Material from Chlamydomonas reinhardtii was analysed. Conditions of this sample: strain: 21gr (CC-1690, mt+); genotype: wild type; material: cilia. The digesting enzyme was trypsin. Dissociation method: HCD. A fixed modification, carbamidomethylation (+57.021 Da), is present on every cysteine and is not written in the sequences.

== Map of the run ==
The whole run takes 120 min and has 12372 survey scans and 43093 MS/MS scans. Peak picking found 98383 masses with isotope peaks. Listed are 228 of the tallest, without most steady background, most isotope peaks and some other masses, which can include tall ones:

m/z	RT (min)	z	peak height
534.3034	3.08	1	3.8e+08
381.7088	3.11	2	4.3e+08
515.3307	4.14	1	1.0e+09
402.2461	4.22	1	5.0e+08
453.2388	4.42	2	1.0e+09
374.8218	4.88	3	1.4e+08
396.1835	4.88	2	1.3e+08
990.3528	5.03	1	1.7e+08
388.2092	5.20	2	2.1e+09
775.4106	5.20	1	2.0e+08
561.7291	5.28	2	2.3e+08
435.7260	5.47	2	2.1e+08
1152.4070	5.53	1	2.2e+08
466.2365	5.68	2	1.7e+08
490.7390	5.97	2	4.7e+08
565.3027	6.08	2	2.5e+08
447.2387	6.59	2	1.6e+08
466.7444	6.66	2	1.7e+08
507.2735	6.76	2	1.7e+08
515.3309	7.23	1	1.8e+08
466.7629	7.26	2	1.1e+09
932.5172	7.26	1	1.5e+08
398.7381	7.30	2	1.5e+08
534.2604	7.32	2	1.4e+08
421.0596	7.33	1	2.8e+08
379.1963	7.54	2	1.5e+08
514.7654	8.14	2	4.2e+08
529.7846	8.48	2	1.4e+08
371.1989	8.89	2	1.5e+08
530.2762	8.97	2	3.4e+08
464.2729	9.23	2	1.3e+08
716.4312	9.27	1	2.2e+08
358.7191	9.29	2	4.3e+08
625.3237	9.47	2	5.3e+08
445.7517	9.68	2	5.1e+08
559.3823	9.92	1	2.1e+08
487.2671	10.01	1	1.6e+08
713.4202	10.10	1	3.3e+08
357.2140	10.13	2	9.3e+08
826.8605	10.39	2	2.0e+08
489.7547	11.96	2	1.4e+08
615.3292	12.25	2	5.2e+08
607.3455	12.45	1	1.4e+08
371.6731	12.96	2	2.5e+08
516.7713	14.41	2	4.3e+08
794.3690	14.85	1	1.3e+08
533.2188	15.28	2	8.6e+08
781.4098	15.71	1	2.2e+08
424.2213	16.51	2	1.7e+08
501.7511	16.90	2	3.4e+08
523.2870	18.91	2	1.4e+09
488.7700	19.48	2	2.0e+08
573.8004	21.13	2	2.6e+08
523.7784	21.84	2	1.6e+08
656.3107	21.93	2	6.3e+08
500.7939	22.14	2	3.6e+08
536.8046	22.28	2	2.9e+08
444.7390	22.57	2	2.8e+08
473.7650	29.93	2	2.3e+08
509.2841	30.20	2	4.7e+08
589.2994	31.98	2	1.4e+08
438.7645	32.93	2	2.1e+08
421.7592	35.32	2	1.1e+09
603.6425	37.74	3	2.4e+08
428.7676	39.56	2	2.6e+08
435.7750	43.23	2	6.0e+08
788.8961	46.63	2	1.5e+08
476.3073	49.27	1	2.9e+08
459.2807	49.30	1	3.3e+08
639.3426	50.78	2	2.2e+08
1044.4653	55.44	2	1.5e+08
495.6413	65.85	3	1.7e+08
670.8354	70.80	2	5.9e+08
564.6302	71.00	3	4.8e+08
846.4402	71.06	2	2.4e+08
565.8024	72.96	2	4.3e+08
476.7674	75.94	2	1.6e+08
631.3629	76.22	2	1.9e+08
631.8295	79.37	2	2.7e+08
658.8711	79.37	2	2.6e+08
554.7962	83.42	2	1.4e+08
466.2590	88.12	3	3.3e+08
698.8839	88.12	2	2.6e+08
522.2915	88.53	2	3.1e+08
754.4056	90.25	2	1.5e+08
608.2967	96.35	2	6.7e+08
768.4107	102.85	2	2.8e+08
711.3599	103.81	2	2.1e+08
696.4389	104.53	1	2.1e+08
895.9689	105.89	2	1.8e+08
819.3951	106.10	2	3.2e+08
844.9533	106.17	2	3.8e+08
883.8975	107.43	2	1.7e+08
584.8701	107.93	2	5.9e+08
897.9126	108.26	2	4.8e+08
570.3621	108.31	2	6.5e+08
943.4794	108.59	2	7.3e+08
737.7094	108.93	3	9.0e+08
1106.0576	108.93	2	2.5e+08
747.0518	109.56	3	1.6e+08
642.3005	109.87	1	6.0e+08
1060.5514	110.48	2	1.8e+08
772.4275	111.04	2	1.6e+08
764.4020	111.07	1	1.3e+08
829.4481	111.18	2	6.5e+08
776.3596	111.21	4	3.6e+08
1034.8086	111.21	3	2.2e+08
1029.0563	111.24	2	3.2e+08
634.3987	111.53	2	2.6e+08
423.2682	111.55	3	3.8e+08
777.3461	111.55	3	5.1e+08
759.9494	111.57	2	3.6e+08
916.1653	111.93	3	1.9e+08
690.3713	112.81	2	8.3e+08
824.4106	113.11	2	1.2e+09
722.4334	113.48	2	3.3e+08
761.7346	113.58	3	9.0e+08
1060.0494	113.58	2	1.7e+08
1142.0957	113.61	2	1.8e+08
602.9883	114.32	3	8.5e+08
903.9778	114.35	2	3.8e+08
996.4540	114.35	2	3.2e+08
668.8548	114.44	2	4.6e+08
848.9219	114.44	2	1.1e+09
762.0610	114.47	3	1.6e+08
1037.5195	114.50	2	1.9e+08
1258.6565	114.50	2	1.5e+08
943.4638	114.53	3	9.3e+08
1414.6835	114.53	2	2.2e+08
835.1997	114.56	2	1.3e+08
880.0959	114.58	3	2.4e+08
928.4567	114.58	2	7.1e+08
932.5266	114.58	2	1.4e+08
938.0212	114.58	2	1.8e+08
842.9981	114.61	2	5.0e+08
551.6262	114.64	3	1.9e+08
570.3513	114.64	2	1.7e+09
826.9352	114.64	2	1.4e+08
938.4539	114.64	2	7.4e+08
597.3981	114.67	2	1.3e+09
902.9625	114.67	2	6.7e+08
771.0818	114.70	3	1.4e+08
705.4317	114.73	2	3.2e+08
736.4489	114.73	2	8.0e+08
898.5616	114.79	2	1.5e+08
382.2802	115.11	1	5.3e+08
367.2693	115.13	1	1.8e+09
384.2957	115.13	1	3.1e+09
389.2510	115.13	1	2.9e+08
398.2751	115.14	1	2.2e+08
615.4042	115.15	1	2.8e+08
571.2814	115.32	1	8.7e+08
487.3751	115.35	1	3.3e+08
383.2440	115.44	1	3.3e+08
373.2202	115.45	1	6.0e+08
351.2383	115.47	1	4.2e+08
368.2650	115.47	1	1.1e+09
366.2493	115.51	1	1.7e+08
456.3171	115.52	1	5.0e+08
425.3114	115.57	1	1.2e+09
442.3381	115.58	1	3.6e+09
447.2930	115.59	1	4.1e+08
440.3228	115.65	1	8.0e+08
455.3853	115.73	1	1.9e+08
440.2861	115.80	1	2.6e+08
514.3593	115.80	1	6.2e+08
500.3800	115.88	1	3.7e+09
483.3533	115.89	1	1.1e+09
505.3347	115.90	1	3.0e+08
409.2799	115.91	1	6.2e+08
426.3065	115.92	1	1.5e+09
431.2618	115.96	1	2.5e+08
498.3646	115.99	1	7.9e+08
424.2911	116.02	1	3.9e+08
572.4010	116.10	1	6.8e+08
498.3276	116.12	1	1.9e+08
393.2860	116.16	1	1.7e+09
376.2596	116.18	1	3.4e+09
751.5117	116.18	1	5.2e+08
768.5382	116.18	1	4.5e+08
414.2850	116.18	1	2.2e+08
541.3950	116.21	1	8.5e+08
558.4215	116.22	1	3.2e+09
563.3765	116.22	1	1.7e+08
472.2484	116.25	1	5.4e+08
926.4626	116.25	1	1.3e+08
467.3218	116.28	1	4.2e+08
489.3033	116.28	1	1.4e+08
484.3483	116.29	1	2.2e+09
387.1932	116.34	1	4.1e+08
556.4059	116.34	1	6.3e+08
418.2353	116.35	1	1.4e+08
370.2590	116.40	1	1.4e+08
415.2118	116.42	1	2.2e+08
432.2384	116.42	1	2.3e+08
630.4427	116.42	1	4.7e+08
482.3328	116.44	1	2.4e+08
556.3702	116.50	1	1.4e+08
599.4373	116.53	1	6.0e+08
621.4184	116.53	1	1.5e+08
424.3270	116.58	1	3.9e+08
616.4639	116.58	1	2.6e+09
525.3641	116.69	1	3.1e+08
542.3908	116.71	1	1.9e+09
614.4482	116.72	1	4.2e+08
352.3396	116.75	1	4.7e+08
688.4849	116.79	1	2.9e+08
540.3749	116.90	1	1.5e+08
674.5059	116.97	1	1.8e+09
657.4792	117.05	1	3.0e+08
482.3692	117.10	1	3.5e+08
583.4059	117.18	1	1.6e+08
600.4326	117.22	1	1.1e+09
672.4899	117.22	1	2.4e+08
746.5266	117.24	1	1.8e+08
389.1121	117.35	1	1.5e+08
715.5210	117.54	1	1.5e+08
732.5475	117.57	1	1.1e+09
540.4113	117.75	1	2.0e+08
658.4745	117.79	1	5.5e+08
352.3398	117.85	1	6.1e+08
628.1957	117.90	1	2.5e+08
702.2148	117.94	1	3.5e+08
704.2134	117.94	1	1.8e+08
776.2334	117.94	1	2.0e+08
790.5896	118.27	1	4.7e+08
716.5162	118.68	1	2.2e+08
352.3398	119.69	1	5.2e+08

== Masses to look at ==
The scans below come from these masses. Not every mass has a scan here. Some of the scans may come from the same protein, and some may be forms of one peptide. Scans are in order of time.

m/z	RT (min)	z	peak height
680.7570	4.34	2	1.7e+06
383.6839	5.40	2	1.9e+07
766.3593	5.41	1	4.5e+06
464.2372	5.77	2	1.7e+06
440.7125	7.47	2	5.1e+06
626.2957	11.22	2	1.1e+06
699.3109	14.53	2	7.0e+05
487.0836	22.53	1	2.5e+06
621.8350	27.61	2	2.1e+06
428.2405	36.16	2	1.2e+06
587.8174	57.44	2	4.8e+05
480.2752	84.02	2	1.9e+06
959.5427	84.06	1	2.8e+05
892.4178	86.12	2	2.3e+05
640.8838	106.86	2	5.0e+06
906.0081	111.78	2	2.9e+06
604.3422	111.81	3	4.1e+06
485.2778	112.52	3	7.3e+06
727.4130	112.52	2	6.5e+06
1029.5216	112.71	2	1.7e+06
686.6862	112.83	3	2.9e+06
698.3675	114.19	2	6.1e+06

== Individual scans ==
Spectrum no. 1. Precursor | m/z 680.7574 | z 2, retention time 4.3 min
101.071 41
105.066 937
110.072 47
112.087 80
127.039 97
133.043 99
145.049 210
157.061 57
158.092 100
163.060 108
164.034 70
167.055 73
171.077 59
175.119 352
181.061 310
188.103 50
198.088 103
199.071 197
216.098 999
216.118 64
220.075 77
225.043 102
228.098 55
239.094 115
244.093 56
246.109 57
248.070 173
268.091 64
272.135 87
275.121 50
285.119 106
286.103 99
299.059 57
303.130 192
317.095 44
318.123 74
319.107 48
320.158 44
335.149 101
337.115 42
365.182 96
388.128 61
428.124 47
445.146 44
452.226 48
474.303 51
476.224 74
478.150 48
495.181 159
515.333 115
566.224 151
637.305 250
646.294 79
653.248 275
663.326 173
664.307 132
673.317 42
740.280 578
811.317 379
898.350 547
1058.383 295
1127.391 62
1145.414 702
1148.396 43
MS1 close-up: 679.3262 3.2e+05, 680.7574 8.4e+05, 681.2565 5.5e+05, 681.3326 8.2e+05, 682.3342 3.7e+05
Putative peptide: SQSCSASSACCR
ID confidence: 99%
Protein: Pherophorin domain-containing protein (CHLRE_10g451752v5, A0A2K3DB82)
Interpreted peaks:
  101.07 imm(Q)
  112.09 imm(R-NH3)
  133.04 imm(C(cam))
  158.09 y1-NH3
  175.12 y1
  188.10 a2
  198.09 b2-H2O
  199.07 b2-NH3
  216.10 b2
  220.08 int. SC-CO
  228.10 int. SAS-H2O
  246.11 int. SAS
  248.07 int. SC
  285.12 b3-H2O
  286.10 b3-NH3
  303.13 b3
  318.12 y2-NH3
  319.11 int. CSA
  335.15 y2
  445.15 b4-H2O
  478.15 y3-NH3
  495.18 y3
  653.25 y5
  740.28 y6
  811.32 y7
  898.35 y8
  1058.38 y9
  1145.41 y10

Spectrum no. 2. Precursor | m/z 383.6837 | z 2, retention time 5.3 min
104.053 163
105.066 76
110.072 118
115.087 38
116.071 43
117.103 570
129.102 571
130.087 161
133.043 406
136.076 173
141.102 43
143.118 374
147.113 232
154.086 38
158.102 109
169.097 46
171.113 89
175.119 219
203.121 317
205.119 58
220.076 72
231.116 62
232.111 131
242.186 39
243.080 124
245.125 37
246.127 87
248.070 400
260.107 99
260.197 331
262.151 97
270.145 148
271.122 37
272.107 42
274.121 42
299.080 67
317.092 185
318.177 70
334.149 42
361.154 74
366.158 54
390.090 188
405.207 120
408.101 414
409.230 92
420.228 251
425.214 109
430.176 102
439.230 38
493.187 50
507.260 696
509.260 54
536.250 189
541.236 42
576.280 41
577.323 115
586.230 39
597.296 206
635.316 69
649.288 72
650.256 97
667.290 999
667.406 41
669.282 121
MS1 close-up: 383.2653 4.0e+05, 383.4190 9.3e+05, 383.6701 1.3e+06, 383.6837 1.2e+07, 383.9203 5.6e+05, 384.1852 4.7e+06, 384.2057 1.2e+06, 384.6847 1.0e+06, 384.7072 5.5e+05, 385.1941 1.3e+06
Putative peptide: MVMSGGGK
ID confidence: 90%
Protein: Dynein regulatory complex protein 9 (DRC9, A8HQ54)
Interpreted peaks:
  104.05 imm(M)
  129.10 y1-H2O
  130.09 y1-NH3
  147.11 y1
  203.12 a2
  231.12 b2
  318.18 y4
  405.21 y5
  536.25 y6
  635.32 y7

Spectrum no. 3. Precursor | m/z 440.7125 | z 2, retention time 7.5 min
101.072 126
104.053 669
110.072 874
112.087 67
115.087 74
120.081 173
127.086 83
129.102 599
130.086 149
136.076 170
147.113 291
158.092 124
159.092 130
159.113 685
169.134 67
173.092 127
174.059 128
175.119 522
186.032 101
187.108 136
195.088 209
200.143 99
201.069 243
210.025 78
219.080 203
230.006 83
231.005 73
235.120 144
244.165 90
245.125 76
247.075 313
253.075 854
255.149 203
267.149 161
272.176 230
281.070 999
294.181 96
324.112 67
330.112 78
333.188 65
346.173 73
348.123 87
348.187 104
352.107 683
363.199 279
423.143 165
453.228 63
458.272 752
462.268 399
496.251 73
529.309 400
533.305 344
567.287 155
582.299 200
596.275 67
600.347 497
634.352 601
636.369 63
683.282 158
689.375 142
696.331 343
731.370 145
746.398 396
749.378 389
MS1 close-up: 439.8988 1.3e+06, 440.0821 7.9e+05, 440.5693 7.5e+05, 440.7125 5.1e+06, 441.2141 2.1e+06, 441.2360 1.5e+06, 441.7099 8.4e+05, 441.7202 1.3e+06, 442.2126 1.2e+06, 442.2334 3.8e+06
Putative peptide: MDTAVSTR
ID confidence: 99%
Protein: Dynein regulatory complex protein 9 (DRC9, A8HQ54)
Interpreted peaks:
  104.05 imm(M)
  112.09 imm(R-NH3)
  158.09 y1-NH3
  175.12 y1
  219.08 a2
  247.08 b2
  330.11 b3-H2O
  346.17 y3-NH3
  348.12 b3
  363.20 y3
  462.27 y4
  533.31 y5
  634.35 y6
  731.37 y7-H2O
  749.38 y7

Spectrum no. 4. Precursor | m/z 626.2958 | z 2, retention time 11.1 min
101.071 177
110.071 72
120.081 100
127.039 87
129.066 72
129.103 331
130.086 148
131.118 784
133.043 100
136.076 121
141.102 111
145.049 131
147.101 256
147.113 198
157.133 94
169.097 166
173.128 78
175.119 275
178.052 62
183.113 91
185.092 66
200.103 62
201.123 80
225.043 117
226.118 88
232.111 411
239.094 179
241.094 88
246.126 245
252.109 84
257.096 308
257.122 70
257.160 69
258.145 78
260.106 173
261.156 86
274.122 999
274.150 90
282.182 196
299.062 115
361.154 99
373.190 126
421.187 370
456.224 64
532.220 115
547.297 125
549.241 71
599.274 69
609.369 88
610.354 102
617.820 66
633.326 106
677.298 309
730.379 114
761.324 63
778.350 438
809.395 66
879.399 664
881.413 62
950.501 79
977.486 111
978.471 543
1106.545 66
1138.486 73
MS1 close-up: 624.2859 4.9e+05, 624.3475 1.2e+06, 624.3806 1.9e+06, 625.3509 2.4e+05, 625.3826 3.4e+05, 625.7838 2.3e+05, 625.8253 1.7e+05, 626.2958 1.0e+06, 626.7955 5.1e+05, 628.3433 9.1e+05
Putative peptide: ICVTTGAQCNK
ID confidence: 99%
Protein: Pherophorin domain-containing protein (CHLRE_10g451752v5, A0A2K3DB82)
Interpreted peaks:
  101.07 imm(Q)
  129.07 int. GA
  129.10 y1-H2O
  130.09 y1-NH3
  133.04 imm(C(cam))
  147.11 y1
  173.13 int. VT-CO
  183.11 int. VT-H2O
  200.10 int. AQ
  201.12 int. VT
  232.11 int. CV-CO
  246.13 a2
  260.11 int. CV
  261.16 y2
  274.12 b2
  361.15 int. CVT
  373.19 b3
  421.19 y3
  456.22 b4-H2O
  532.22 y4-NH3
  549.24 y4
  677.30 y6
  761.32 y7-NH3
  778.35 y7
  879.40 y8
  978.47 y9
  1138.49 y10

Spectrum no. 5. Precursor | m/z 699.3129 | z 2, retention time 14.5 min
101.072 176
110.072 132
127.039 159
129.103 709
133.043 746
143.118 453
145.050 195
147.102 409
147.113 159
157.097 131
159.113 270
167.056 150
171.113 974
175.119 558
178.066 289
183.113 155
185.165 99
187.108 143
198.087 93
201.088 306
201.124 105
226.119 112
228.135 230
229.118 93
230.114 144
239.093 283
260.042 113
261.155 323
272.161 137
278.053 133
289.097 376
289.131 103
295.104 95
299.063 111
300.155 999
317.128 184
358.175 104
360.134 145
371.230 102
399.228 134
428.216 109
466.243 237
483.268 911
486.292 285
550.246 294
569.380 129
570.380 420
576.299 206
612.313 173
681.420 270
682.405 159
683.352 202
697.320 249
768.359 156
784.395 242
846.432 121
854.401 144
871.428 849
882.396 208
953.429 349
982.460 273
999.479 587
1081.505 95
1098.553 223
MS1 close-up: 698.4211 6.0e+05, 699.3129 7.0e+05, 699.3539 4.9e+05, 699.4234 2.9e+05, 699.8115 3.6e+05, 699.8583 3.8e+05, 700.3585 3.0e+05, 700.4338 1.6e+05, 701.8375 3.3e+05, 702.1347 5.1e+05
Putative peptide: GVCQANAFSSDNK
ID confidence: 99%
Protein: Pherophorin domain-containing protein (CHLRE_10g451752v5, A0A2K3DB82)
Interpreted peaks:
  101.07 imm(Q)
  129.10 a2
  133.04 imm(C(cam))
  147.11 y1
  157.10 b2
  261.16 y2
  289.13 a3
  317.13 b3
  358.18 y3-H2O
  550.25 y5
  697.32 y6
  768.36 y7
  882.40 y8
  953.43 y9
  1081.51 y10

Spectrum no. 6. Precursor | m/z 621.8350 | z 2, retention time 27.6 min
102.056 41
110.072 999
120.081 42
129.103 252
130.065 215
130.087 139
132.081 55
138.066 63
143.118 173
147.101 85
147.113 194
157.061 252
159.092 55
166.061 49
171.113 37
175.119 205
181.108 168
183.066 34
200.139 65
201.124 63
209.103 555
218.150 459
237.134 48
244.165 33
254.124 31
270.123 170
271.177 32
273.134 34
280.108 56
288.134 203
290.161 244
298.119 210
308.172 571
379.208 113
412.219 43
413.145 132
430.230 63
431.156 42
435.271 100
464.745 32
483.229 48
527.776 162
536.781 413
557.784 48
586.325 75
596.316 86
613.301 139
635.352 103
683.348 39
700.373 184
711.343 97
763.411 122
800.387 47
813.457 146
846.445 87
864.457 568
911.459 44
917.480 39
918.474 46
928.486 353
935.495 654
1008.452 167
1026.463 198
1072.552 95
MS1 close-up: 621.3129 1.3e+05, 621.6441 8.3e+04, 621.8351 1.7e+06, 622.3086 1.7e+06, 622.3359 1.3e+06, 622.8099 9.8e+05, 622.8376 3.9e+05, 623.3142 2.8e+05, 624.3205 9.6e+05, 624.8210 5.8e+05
Putative peptide: AVHATQAEFLR
ID confidence: 99%
Protein: Dynein regulatory complex protein 9 (DRC9, A8HQ54)
Interpreted peaks:
  102.06 imm(E)
  110.07 imm(H)
  120.08 imm(F)
  143.12 a2
  171.11 b2
  175.12 y1
  181.11 int. HA-CO
  209.10 int. HA
  237.13 int. VH
  271.18 y2-NH3
  290.16 b3-H2O
  308.17 b3
  379.21 b4
  435.27 y3
  527.78 y9-H2O++
  536.78 y9++
  635.35 y5
  763.41 y6
  846.45 y7-H2O
  864.46 y7
  917.48 y8-H2O
  918.47 y8-NH3
  935.50 y8
  1072.55 y9
Likely co-fragmented peptide: EWDINRPDAK (2+), giving y1 147.11, y2 218.15, y4 430.23, b3 431.16, y6 700.37, y7 813.46, y8 928.49, b8 1026.46

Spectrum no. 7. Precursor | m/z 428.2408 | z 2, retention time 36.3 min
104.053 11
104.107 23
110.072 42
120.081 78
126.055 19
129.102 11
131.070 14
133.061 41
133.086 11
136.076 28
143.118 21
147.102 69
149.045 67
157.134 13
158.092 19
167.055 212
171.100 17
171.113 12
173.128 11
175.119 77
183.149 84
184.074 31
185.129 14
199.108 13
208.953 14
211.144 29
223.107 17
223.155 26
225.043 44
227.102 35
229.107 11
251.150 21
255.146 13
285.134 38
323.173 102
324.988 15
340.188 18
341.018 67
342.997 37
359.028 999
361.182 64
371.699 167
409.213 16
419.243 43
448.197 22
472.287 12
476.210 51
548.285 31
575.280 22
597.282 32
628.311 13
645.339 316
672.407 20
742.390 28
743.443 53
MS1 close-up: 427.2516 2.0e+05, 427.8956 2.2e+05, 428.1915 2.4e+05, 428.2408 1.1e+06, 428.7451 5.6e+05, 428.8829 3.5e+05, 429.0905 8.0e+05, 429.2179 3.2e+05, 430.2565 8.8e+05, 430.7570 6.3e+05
Putative peptide: IPPEIMR
ID confidence: 99%
Protein: Dynein regulatory complex protein 9 (DRC9, A8HQ54)
Interpreted peaks:
  104.05 imm(M)
  158.09 y1-NH3
  175.12 y1
  183.15 a2
  211.14 b2
  323.17 y5++
  340.19 int. PEI
  371.70 y6++
  419.24 y3
  548.29 y4
  628.31 y5-NH3
  645.34 y5
  742.39 y6

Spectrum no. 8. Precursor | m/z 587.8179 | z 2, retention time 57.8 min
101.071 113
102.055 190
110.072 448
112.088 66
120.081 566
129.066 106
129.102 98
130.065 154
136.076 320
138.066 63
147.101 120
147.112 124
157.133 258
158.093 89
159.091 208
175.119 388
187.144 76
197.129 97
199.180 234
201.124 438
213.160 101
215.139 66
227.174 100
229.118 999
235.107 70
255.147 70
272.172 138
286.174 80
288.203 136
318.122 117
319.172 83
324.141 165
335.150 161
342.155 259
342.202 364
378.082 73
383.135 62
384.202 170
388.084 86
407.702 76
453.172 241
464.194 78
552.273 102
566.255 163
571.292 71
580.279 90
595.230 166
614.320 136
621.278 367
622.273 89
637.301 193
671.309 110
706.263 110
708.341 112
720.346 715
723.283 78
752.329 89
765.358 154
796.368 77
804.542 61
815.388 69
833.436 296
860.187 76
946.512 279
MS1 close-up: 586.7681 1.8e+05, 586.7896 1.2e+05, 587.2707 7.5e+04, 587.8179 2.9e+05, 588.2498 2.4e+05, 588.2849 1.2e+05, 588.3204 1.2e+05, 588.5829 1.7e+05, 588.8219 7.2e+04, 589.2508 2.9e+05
Putative peptide: VELIVNTACR
ID confidence: 99%
Protein: Pherophorin domain-containing protein (CHLRE_10g451752v5, A0A2K3DB82)
Interpreted peaks:
  102.06 imm(E)
  112.09 imm(R-NH3)
  158.09 y1-NH3
  175.12 y1
  201.12 a2
  229.12 b2
  318.12 y2-NH3
  335.15 y2
  342.20 b3
  621.28 y5
  720.35 y6
  833.44 y7
  946.51 y8

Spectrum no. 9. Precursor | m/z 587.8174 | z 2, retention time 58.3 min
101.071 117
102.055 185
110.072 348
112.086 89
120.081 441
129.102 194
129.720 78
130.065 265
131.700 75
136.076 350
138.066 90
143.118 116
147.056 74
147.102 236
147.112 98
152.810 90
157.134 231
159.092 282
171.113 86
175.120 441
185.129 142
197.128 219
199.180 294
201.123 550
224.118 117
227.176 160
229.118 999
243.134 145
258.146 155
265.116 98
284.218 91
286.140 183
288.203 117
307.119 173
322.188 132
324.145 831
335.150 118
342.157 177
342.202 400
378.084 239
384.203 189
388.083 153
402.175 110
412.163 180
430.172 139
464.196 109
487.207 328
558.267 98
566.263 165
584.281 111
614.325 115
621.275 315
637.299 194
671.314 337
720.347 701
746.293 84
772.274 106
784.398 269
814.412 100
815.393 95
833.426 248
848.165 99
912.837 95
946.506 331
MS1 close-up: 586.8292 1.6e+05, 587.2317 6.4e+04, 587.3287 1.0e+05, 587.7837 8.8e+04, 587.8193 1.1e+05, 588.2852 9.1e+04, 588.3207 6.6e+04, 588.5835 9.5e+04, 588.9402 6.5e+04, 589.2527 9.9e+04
The same precursor as scan 8. Recurring here: that scan's b2, b3, y1, y2, y5, y6, y7 and y8.
Putative peptide: VELIVNTACR
ID confidence: 99%
Protein: Pherophorin domain-containing protein (CHLRE_10g451752v5, A0A2K3DB82)
Interpreted peaks:
  102.06 imm(E)
  112.09 imm(R-NH3)
  175.12 y1
  201.12 a2
  229.12 b2
  335.15 y2
  342.20 b3
  621.28 y5
  720.35 y6
  833.43 y7
  946.51 y8

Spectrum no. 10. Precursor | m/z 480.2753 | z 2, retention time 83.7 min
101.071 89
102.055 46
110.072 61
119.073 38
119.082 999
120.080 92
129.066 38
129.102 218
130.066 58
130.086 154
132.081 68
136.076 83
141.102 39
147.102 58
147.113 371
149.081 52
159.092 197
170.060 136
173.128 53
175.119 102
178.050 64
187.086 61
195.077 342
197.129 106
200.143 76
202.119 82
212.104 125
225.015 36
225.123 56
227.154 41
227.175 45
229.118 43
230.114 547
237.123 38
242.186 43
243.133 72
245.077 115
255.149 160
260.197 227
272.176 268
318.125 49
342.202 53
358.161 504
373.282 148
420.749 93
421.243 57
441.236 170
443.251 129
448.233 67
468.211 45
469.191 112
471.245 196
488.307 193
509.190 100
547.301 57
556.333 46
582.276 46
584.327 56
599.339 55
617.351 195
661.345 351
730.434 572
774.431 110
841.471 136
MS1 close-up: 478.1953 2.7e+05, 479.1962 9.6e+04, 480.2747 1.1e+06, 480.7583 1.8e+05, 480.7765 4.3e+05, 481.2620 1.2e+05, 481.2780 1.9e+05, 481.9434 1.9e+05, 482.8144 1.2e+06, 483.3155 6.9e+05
Putative peptide: TQLEDLLK
ID confidence: 99%
Protein: Dynein regulatory complex protein 9 (DRC9, A8HQ54)
Interpreted peaks:
  101.07 imm(Q)
  102.06 imm(E)
  129.10 y1-H2O
  130.09 y1-NH3
  147.11 y1
  202.12 a2
  212.10 b2-H2O
  230.11 b2
  242.19 y2-H2O
  260.20 y2
  342.20 int. DLL
  358.16 int. LED
  373.28 y3
  420.75 y7-H2O++
  471.25 int. LEDL
  488.31 y4
  599.34 y5-H2O
  617.35 y5
  730.43 y6
  841.47 y7-NH3

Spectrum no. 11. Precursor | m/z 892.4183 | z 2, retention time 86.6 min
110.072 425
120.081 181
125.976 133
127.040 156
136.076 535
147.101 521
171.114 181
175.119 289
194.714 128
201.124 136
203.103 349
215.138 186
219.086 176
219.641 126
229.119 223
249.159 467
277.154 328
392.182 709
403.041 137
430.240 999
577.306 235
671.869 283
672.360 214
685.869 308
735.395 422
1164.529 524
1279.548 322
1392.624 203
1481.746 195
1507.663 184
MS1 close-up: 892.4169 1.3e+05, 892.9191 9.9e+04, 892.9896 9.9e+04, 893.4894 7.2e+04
Putative peptide: IYDLDGTNSNNFPGTR
ID confidence: 90%
Protein: Pherophorin domain-containing protein (CHLRE_10g451752v5, A0A2K3DB82)
Interpreted peaks:
  120.08 imm(F)
  136.08 imm(Y)
  175.12 y1
  201.12 int. DL-CO
  229.12 int. DL
  249.16 a2
  277.15 b2
  392.18 b3
  430.24 y4
  577.31 y5
  1164.53 y11
  1279.55 y12
  1392.62 y13
  1507.66 y14

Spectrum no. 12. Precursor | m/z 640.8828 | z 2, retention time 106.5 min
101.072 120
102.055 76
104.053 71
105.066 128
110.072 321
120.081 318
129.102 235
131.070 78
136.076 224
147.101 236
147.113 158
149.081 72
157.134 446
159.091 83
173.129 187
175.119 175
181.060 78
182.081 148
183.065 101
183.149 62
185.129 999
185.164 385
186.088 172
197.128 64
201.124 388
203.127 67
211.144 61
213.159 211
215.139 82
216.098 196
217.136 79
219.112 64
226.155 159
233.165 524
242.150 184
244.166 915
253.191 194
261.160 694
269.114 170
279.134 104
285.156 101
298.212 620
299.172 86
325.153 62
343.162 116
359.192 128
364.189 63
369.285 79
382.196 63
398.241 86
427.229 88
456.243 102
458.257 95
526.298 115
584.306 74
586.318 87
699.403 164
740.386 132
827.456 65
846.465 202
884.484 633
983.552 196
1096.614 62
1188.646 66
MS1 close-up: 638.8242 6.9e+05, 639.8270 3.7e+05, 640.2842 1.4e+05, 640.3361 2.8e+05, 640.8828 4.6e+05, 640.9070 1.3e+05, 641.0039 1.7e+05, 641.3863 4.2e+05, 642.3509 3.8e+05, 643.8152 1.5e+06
Putative peptide: LALVGQLQVDPK
ID confidence: 99%
Protein: Dynein regulatory complex protein 9 (DRC9, A8HQ54)
Interpreted peaks:
  101.07 imm(Q)
  129.10 y1-H2O
  147.11 y1
  157.13 a2
  185.13 b2
  226.16 y2-H2O
  244.17 y2
  285.16 int. VGQ
  298.21 b3
  299.17 int. GQL
  343.16 int. QVD
  359.19 y3
  398.24 int. LVGQ
  427.23 int. GQLQ
  456.24 int. LQVD
  458.26 y4
  586.32 y5
  699.40 y6
  827.46 y7
  884.48 y8
  983.55 y9

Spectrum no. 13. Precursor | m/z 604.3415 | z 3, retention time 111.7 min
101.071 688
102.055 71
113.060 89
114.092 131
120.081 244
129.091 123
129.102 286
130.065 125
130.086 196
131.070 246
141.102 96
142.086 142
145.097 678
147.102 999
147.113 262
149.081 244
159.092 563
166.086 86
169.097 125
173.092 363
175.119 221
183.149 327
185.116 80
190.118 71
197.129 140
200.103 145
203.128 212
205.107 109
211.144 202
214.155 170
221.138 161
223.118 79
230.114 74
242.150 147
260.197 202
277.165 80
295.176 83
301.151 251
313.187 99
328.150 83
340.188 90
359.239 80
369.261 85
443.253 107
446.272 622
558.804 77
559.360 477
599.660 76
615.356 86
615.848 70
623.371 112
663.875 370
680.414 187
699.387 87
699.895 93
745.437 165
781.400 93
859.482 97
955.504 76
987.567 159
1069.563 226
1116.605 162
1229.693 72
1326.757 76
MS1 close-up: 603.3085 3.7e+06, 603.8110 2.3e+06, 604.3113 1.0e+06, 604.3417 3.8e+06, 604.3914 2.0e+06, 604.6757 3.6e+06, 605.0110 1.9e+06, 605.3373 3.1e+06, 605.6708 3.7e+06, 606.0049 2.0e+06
Putative peptide: TAQLAPLEGGHIYSILK
ID confidence: 99%
Protein: Dynein regulatory complex protein 9 (DRC9, A8HQ54)
Interpreted peaks:
  101.07 imm(Q)
  102.06 imm(E)
  129.10 y1-H2O
  130.09 y1-NH3
  145.10 a2
  147.11 y1
  173.09 b2
  260.20 y2
  301.15 b3
  313.19 int. AQL
  340.19 int. PLE
  558.80 y10++
  615.36 y11++
  623.37 y5
  663.88 y12++
  699.39 y13++
  699.90 y13++ iso1
  987.57 y9
  1116.61 y10
  1229.69 y11
  1326.76 y12
Likely co-fragmented peptide: LVRPVDTSSNWLSALR (3+), giving y1 175.12, y3 359.24, b3 369.26, y4 446.27, y5 559.36, b6 680.41, y6 745.44, y7 859.48, b10 1069.56

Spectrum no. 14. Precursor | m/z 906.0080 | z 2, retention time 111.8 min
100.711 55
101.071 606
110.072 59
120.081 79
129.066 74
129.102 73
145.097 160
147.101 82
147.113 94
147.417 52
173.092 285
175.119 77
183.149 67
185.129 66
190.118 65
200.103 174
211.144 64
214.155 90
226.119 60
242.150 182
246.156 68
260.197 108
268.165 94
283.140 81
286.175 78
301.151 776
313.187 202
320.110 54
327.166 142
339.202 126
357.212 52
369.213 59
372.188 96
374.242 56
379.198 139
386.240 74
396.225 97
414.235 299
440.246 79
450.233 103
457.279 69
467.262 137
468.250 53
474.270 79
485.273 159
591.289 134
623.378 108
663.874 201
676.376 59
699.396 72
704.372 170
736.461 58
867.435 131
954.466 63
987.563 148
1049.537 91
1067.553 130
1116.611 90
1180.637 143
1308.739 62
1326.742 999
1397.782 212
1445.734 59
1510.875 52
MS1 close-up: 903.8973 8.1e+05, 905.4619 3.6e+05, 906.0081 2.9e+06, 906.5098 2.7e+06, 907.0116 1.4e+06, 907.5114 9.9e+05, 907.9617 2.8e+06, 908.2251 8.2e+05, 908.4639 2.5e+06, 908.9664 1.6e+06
The same neutral mass as scan 13, at another charge and at about the same time. Shared peaks include scan 13's y1, y2, y5, y9, y10, y12, y12++ and y13++.
Putative peptide: TAQLAPLEGGHIYSILK
ID confidence: 99%
Protein: Dynein regulatory complex protein 9 (DRC9, A8HQ54)
Interpreted peaks:
  101.07 imm(Q)
  110.07 imm(H)
  129.10 y1-H2O
  145.10 a2
  147.11 y1
  173.09 b2
  183.15 int. PL-CO
  185.13 int. LA
  200.10 int. AQ
  211.14 int. PL
  214.16 int. QL-CO
  242.15 int. QL
  260.20 y2
  283.14 b3-H2O
  301.15 b3
  313.19 int. AQL
  386.24 a4
  396.23 b4-H2O
  414.24 b4
  457.28 a5
  467.26 b5-H2O
  468.25 b5-NH3
  485.27 b5
  591.29 int. PLEGGH
  623.38 y5
  663.87 y12++
  699.40 y13++
  736.46 y6
  987.56 y9
  1116.61 y10
  1308.74 y12-H2O
  1326.74 y12
  1397.78 y13
  1510.88 y14

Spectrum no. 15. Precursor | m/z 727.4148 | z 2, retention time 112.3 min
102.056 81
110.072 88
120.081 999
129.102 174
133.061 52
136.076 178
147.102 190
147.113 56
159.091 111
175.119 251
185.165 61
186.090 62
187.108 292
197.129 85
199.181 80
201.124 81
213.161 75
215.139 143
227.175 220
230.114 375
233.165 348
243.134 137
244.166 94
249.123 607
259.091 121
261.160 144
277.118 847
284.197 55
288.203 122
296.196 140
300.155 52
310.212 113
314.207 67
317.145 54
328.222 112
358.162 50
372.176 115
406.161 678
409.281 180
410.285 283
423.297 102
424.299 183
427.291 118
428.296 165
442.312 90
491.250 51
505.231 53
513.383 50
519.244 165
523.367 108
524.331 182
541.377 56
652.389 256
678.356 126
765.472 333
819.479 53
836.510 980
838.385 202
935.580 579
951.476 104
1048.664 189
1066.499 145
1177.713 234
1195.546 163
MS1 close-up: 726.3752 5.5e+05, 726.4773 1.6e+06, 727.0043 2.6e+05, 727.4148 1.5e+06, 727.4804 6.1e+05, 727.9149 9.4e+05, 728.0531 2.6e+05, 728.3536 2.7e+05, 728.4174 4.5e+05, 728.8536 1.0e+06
Putative peptide: FEELVALQHVLR
ID confidence: 99%
Protein: Dynein regulatory complex protein 9 (DRC9, A8HQ54)
Interpreted peaks:
  102.06 imm(E)
  110.07 imm(H)
  120.08 imm(F)
  175.12 y1
  185.17 int. LV-CO
  213.16 int. LV
  215.14 int. EL-CO
  243.13 int. EL
  249.12 a2
  259.09 int. EE
  277.12 b2
  284.20 int. LVA
  288.20 y2
  372.18 int. EEL
  406.16 b3
  491.25 a4
  519.24 b4
  524.33 y4
  652.39 y5
  765.47 y6
  819.48 y7-NH3
  836.51 y7
  935.58 y8
  1048.66 y9
  1177.71 y10

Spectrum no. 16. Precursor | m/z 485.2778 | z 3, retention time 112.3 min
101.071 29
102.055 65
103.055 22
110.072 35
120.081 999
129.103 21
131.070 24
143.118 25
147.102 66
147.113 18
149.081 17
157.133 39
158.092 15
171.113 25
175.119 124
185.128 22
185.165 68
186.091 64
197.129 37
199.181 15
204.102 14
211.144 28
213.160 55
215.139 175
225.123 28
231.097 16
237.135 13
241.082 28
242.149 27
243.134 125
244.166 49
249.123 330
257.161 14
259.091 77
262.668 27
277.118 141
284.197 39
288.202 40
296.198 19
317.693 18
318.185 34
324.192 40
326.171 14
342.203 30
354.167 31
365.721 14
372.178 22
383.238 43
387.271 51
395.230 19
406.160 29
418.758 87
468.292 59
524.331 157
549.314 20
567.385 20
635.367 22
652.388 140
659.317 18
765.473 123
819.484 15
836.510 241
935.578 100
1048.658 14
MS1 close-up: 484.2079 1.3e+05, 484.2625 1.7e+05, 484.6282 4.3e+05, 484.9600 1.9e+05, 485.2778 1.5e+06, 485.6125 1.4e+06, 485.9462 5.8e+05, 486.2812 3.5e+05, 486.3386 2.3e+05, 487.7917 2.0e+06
The same neutral mass as scan 15, in a different charge state and at about the same time. Recurring here: that scan's y1, y2, y4, y5, y6, y7, y8 and y9.
Putative peptide: FEELVALQHVLR
ID confidence: 99%
Protein: Dynein regulatory complex protein 9 (DRC9, A8HQ54)
Interpreted peaks:
  101.07 imm(Q)
  102.06 imm(E)
  110.07 imm(H)
  120.08 imm(F)
  143.12 int. VA-CO
  157.13 int. AL-CO
  158.09 y1-NH3
  171.11 int. VA
  175.12 y1
  185.13 int. AL
  185.17 int. LV-CO
  213.16 int. LV
  215.14 int. EL-CO
  225.12 int. EL-H2O
  231.10 int. EE-CO
  237.14 int. HV
  241.08 int. EE-H2O
  242.15 int. LQ
  243.13 int. EL
  249.12 a2
  259.09 int. EE
  262.67 y4++
  277.12 b2
  284.20 int. LVA
  288.20 y2
  318.19 y5-NH3++
  324.19 int. ELV-H2O
  342.20 int. ELV
  354.17 int. EEL-H2O
  372.18 int. EEL
  383.24 y6++
  387.27 y3
  406.16 b3
  418.76 y7++
  468.29 y8++
  524.33 y4
  635.37 y5-NH3
  652.39 y5
  765.47 y6
  819.48 y7-NH3
  836.51 y7
  935.58 y8
  1048.66 y9

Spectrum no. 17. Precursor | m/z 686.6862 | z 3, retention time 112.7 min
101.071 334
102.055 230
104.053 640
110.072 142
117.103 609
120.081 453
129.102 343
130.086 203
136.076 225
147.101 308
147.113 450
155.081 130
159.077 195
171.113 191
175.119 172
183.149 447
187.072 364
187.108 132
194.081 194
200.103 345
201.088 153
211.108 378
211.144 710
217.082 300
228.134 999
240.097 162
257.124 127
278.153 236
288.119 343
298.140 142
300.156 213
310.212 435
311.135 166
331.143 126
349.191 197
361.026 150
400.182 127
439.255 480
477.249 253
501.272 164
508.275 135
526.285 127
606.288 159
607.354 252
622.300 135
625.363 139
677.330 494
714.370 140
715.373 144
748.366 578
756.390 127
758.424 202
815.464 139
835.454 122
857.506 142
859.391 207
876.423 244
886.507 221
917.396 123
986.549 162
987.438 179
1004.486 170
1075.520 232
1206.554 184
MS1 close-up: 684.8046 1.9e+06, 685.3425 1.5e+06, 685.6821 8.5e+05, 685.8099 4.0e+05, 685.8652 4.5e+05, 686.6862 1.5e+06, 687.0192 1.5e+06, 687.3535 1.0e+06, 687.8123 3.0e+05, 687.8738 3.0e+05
Putative peptide: VQPLVESVMAQQAAEQAMK
ID confidence: 99%
Protein: Dynein regulatory complex protein 9 (DRC9, A8HQ54)
Interpreted peaks:
  101.07 imm(Q)
  102.06 imm(E)
  104.05 imm(M)
  129.10 y1-H2O
  130.09 y1-NH3
  147.11 y1
  211.11 b2-NH3
  228.13 b2
  278.15 y2
  310.21 int. PLV
  331.14 int. MAQ
  349.19 y3
  400.18 int. QAAE
  439.26 int. PLVE
  477.25 y4
  526.29 int. PLVES
  606.29 y5
  677.33 y6
  748.37 y7
  835.45 b8-NH3
  859.39 y8-NH3
  876.42 y8
  1004.49 y9
  1075.52 y10
  1206.55 y11

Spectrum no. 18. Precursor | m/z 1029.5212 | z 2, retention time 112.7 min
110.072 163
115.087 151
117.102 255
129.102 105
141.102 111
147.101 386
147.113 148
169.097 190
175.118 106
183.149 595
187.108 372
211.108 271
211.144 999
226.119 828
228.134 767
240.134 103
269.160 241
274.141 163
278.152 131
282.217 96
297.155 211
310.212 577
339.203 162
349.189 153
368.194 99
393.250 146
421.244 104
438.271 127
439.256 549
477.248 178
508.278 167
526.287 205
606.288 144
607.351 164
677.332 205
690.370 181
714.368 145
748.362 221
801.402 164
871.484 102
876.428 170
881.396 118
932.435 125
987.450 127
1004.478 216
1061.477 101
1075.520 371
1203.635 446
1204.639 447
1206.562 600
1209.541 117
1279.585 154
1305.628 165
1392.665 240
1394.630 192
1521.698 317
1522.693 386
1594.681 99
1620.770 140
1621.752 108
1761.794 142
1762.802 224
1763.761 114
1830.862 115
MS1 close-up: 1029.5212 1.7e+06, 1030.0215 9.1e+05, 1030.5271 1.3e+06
The same neutral mass as scan 17, in a different charge state and at about the same time. Shared peaks include scan 17's y4, y5, y6, y7, y8, y9, y10 and y11.
Putative peptide: VQPLVESVMAQQAAEQAMK
ID confidence: 99%
Protein: Dynein regulatory complex protein 9 (DRC9, A8HQ54)
Interpreted peaks:
  129.10 y1-H2O
  147.11 y1
  211.11 b2-NH3
  228.13 b2
  278.15 y2
  310.21 int. PLV
  339.20 int. QPL
  349.19 y3
  421.24 b4-NH3
  438.27 b4
  439.26 int. PLVE
  477.25 y4
  526.29 int. PLVES
  606.29 y5
  677.33 y6
  748.36 y7
  876.43 y8
  987.45 y9-NH3
  1004.48 y9
  1075.52 y10
  1206.56 y11
  1305.63 y12
  1392.67 y13
  1521.70 y14
  1522.69 y14 iso1
  1620.77 y15

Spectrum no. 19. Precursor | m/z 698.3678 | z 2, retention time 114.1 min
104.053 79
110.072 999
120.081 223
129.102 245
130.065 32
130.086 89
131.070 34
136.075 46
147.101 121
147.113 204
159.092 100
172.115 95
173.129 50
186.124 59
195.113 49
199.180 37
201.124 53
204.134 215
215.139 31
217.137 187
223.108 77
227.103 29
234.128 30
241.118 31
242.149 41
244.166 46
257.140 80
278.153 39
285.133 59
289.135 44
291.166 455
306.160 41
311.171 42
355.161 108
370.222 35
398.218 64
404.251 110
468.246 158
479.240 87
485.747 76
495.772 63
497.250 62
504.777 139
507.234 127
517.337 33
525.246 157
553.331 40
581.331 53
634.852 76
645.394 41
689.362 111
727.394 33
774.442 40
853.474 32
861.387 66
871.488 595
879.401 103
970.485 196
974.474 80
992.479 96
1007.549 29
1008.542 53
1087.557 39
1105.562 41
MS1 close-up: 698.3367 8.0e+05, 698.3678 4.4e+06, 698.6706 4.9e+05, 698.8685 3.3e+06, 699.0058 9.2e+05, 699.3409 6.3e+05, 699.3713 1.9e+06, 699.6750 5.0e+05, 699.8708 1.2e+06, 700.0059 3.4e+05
Putative peptide: unassigned

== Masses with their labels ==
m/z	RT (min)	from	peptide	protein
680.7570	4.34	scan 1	SQSCSASSACCR	Pherophorin domain-containing protein (A0A2K3DB82)
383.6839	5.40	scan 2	MVMSGGGK	DRC9
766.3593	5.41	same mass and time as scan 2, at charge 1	MVMSGGGK	DRC9
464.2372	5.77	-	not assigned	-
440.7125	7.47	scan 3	MDTAVSTR	DRC9
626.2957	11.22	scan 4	ICVTTGAQCNK	Pherophorin domain-containing protein (A0A2K3DB82)
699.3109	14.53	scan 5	GVCQANAFSSDNK	Pherophorin domain-containing protein (A0A2K3DB82)
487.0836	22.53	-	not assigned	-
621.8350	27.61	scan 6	AVHATQAEFLR	DRC9
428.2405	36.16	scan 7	IPPEIMR	DRC9
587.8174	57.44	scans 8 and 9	VELIVNTACR	Pherophorin domain-containing protein (A0A2K3DB82)
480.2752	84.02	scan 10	TQLEDLLK	DRC9
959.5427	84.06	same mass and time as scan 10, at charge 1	TQLEDLLK	DRC9
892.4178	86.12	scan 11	IYDLDGTNSNNFPGTR	Pherophorin domain-containing protein (A0A2K3DB82)
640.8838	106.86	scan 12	LALVGQLQVDPK	DRC9
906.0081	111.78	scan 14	TAQLAPLEGGHIYSILK	DRC9
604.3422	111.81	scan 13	TAQLAPLEGGHIYSILK	DRC9
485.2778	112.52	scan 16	FEELVALQHVLR	DRC9
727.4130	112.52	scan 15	FEELVALQHVLR	DRC9
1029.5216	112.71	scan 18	VQPLVESVMAQQAAEQAMK	DRC9
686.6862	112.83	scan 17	VQPLVESVMAQQAAEQAMK	DRC9
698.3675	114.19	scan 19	not assigned	-

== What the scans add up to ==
- Scans 1, 4, 5, 8, 9 and 11: 5 peptides of Pherophorin domain-containing protein (CHLRE_10g451752v5, A0A2K3DB82). These scans cover residues 145-171, 447-458, 464-473 and 534-546 of its 553 residues.
- Scans 2, 3, 6, 7, 10, 12, 13, 14, 15, 16, 17 and 18: 9 peptides of Dynein regulatory complex protein 9 (DRC9, A8HQ54). These scans cover residues 10-16, 22-38, 44-55, 83-94, 131-149, 199-206, 225-232, 246-256 and 354-361 of its 373 residues.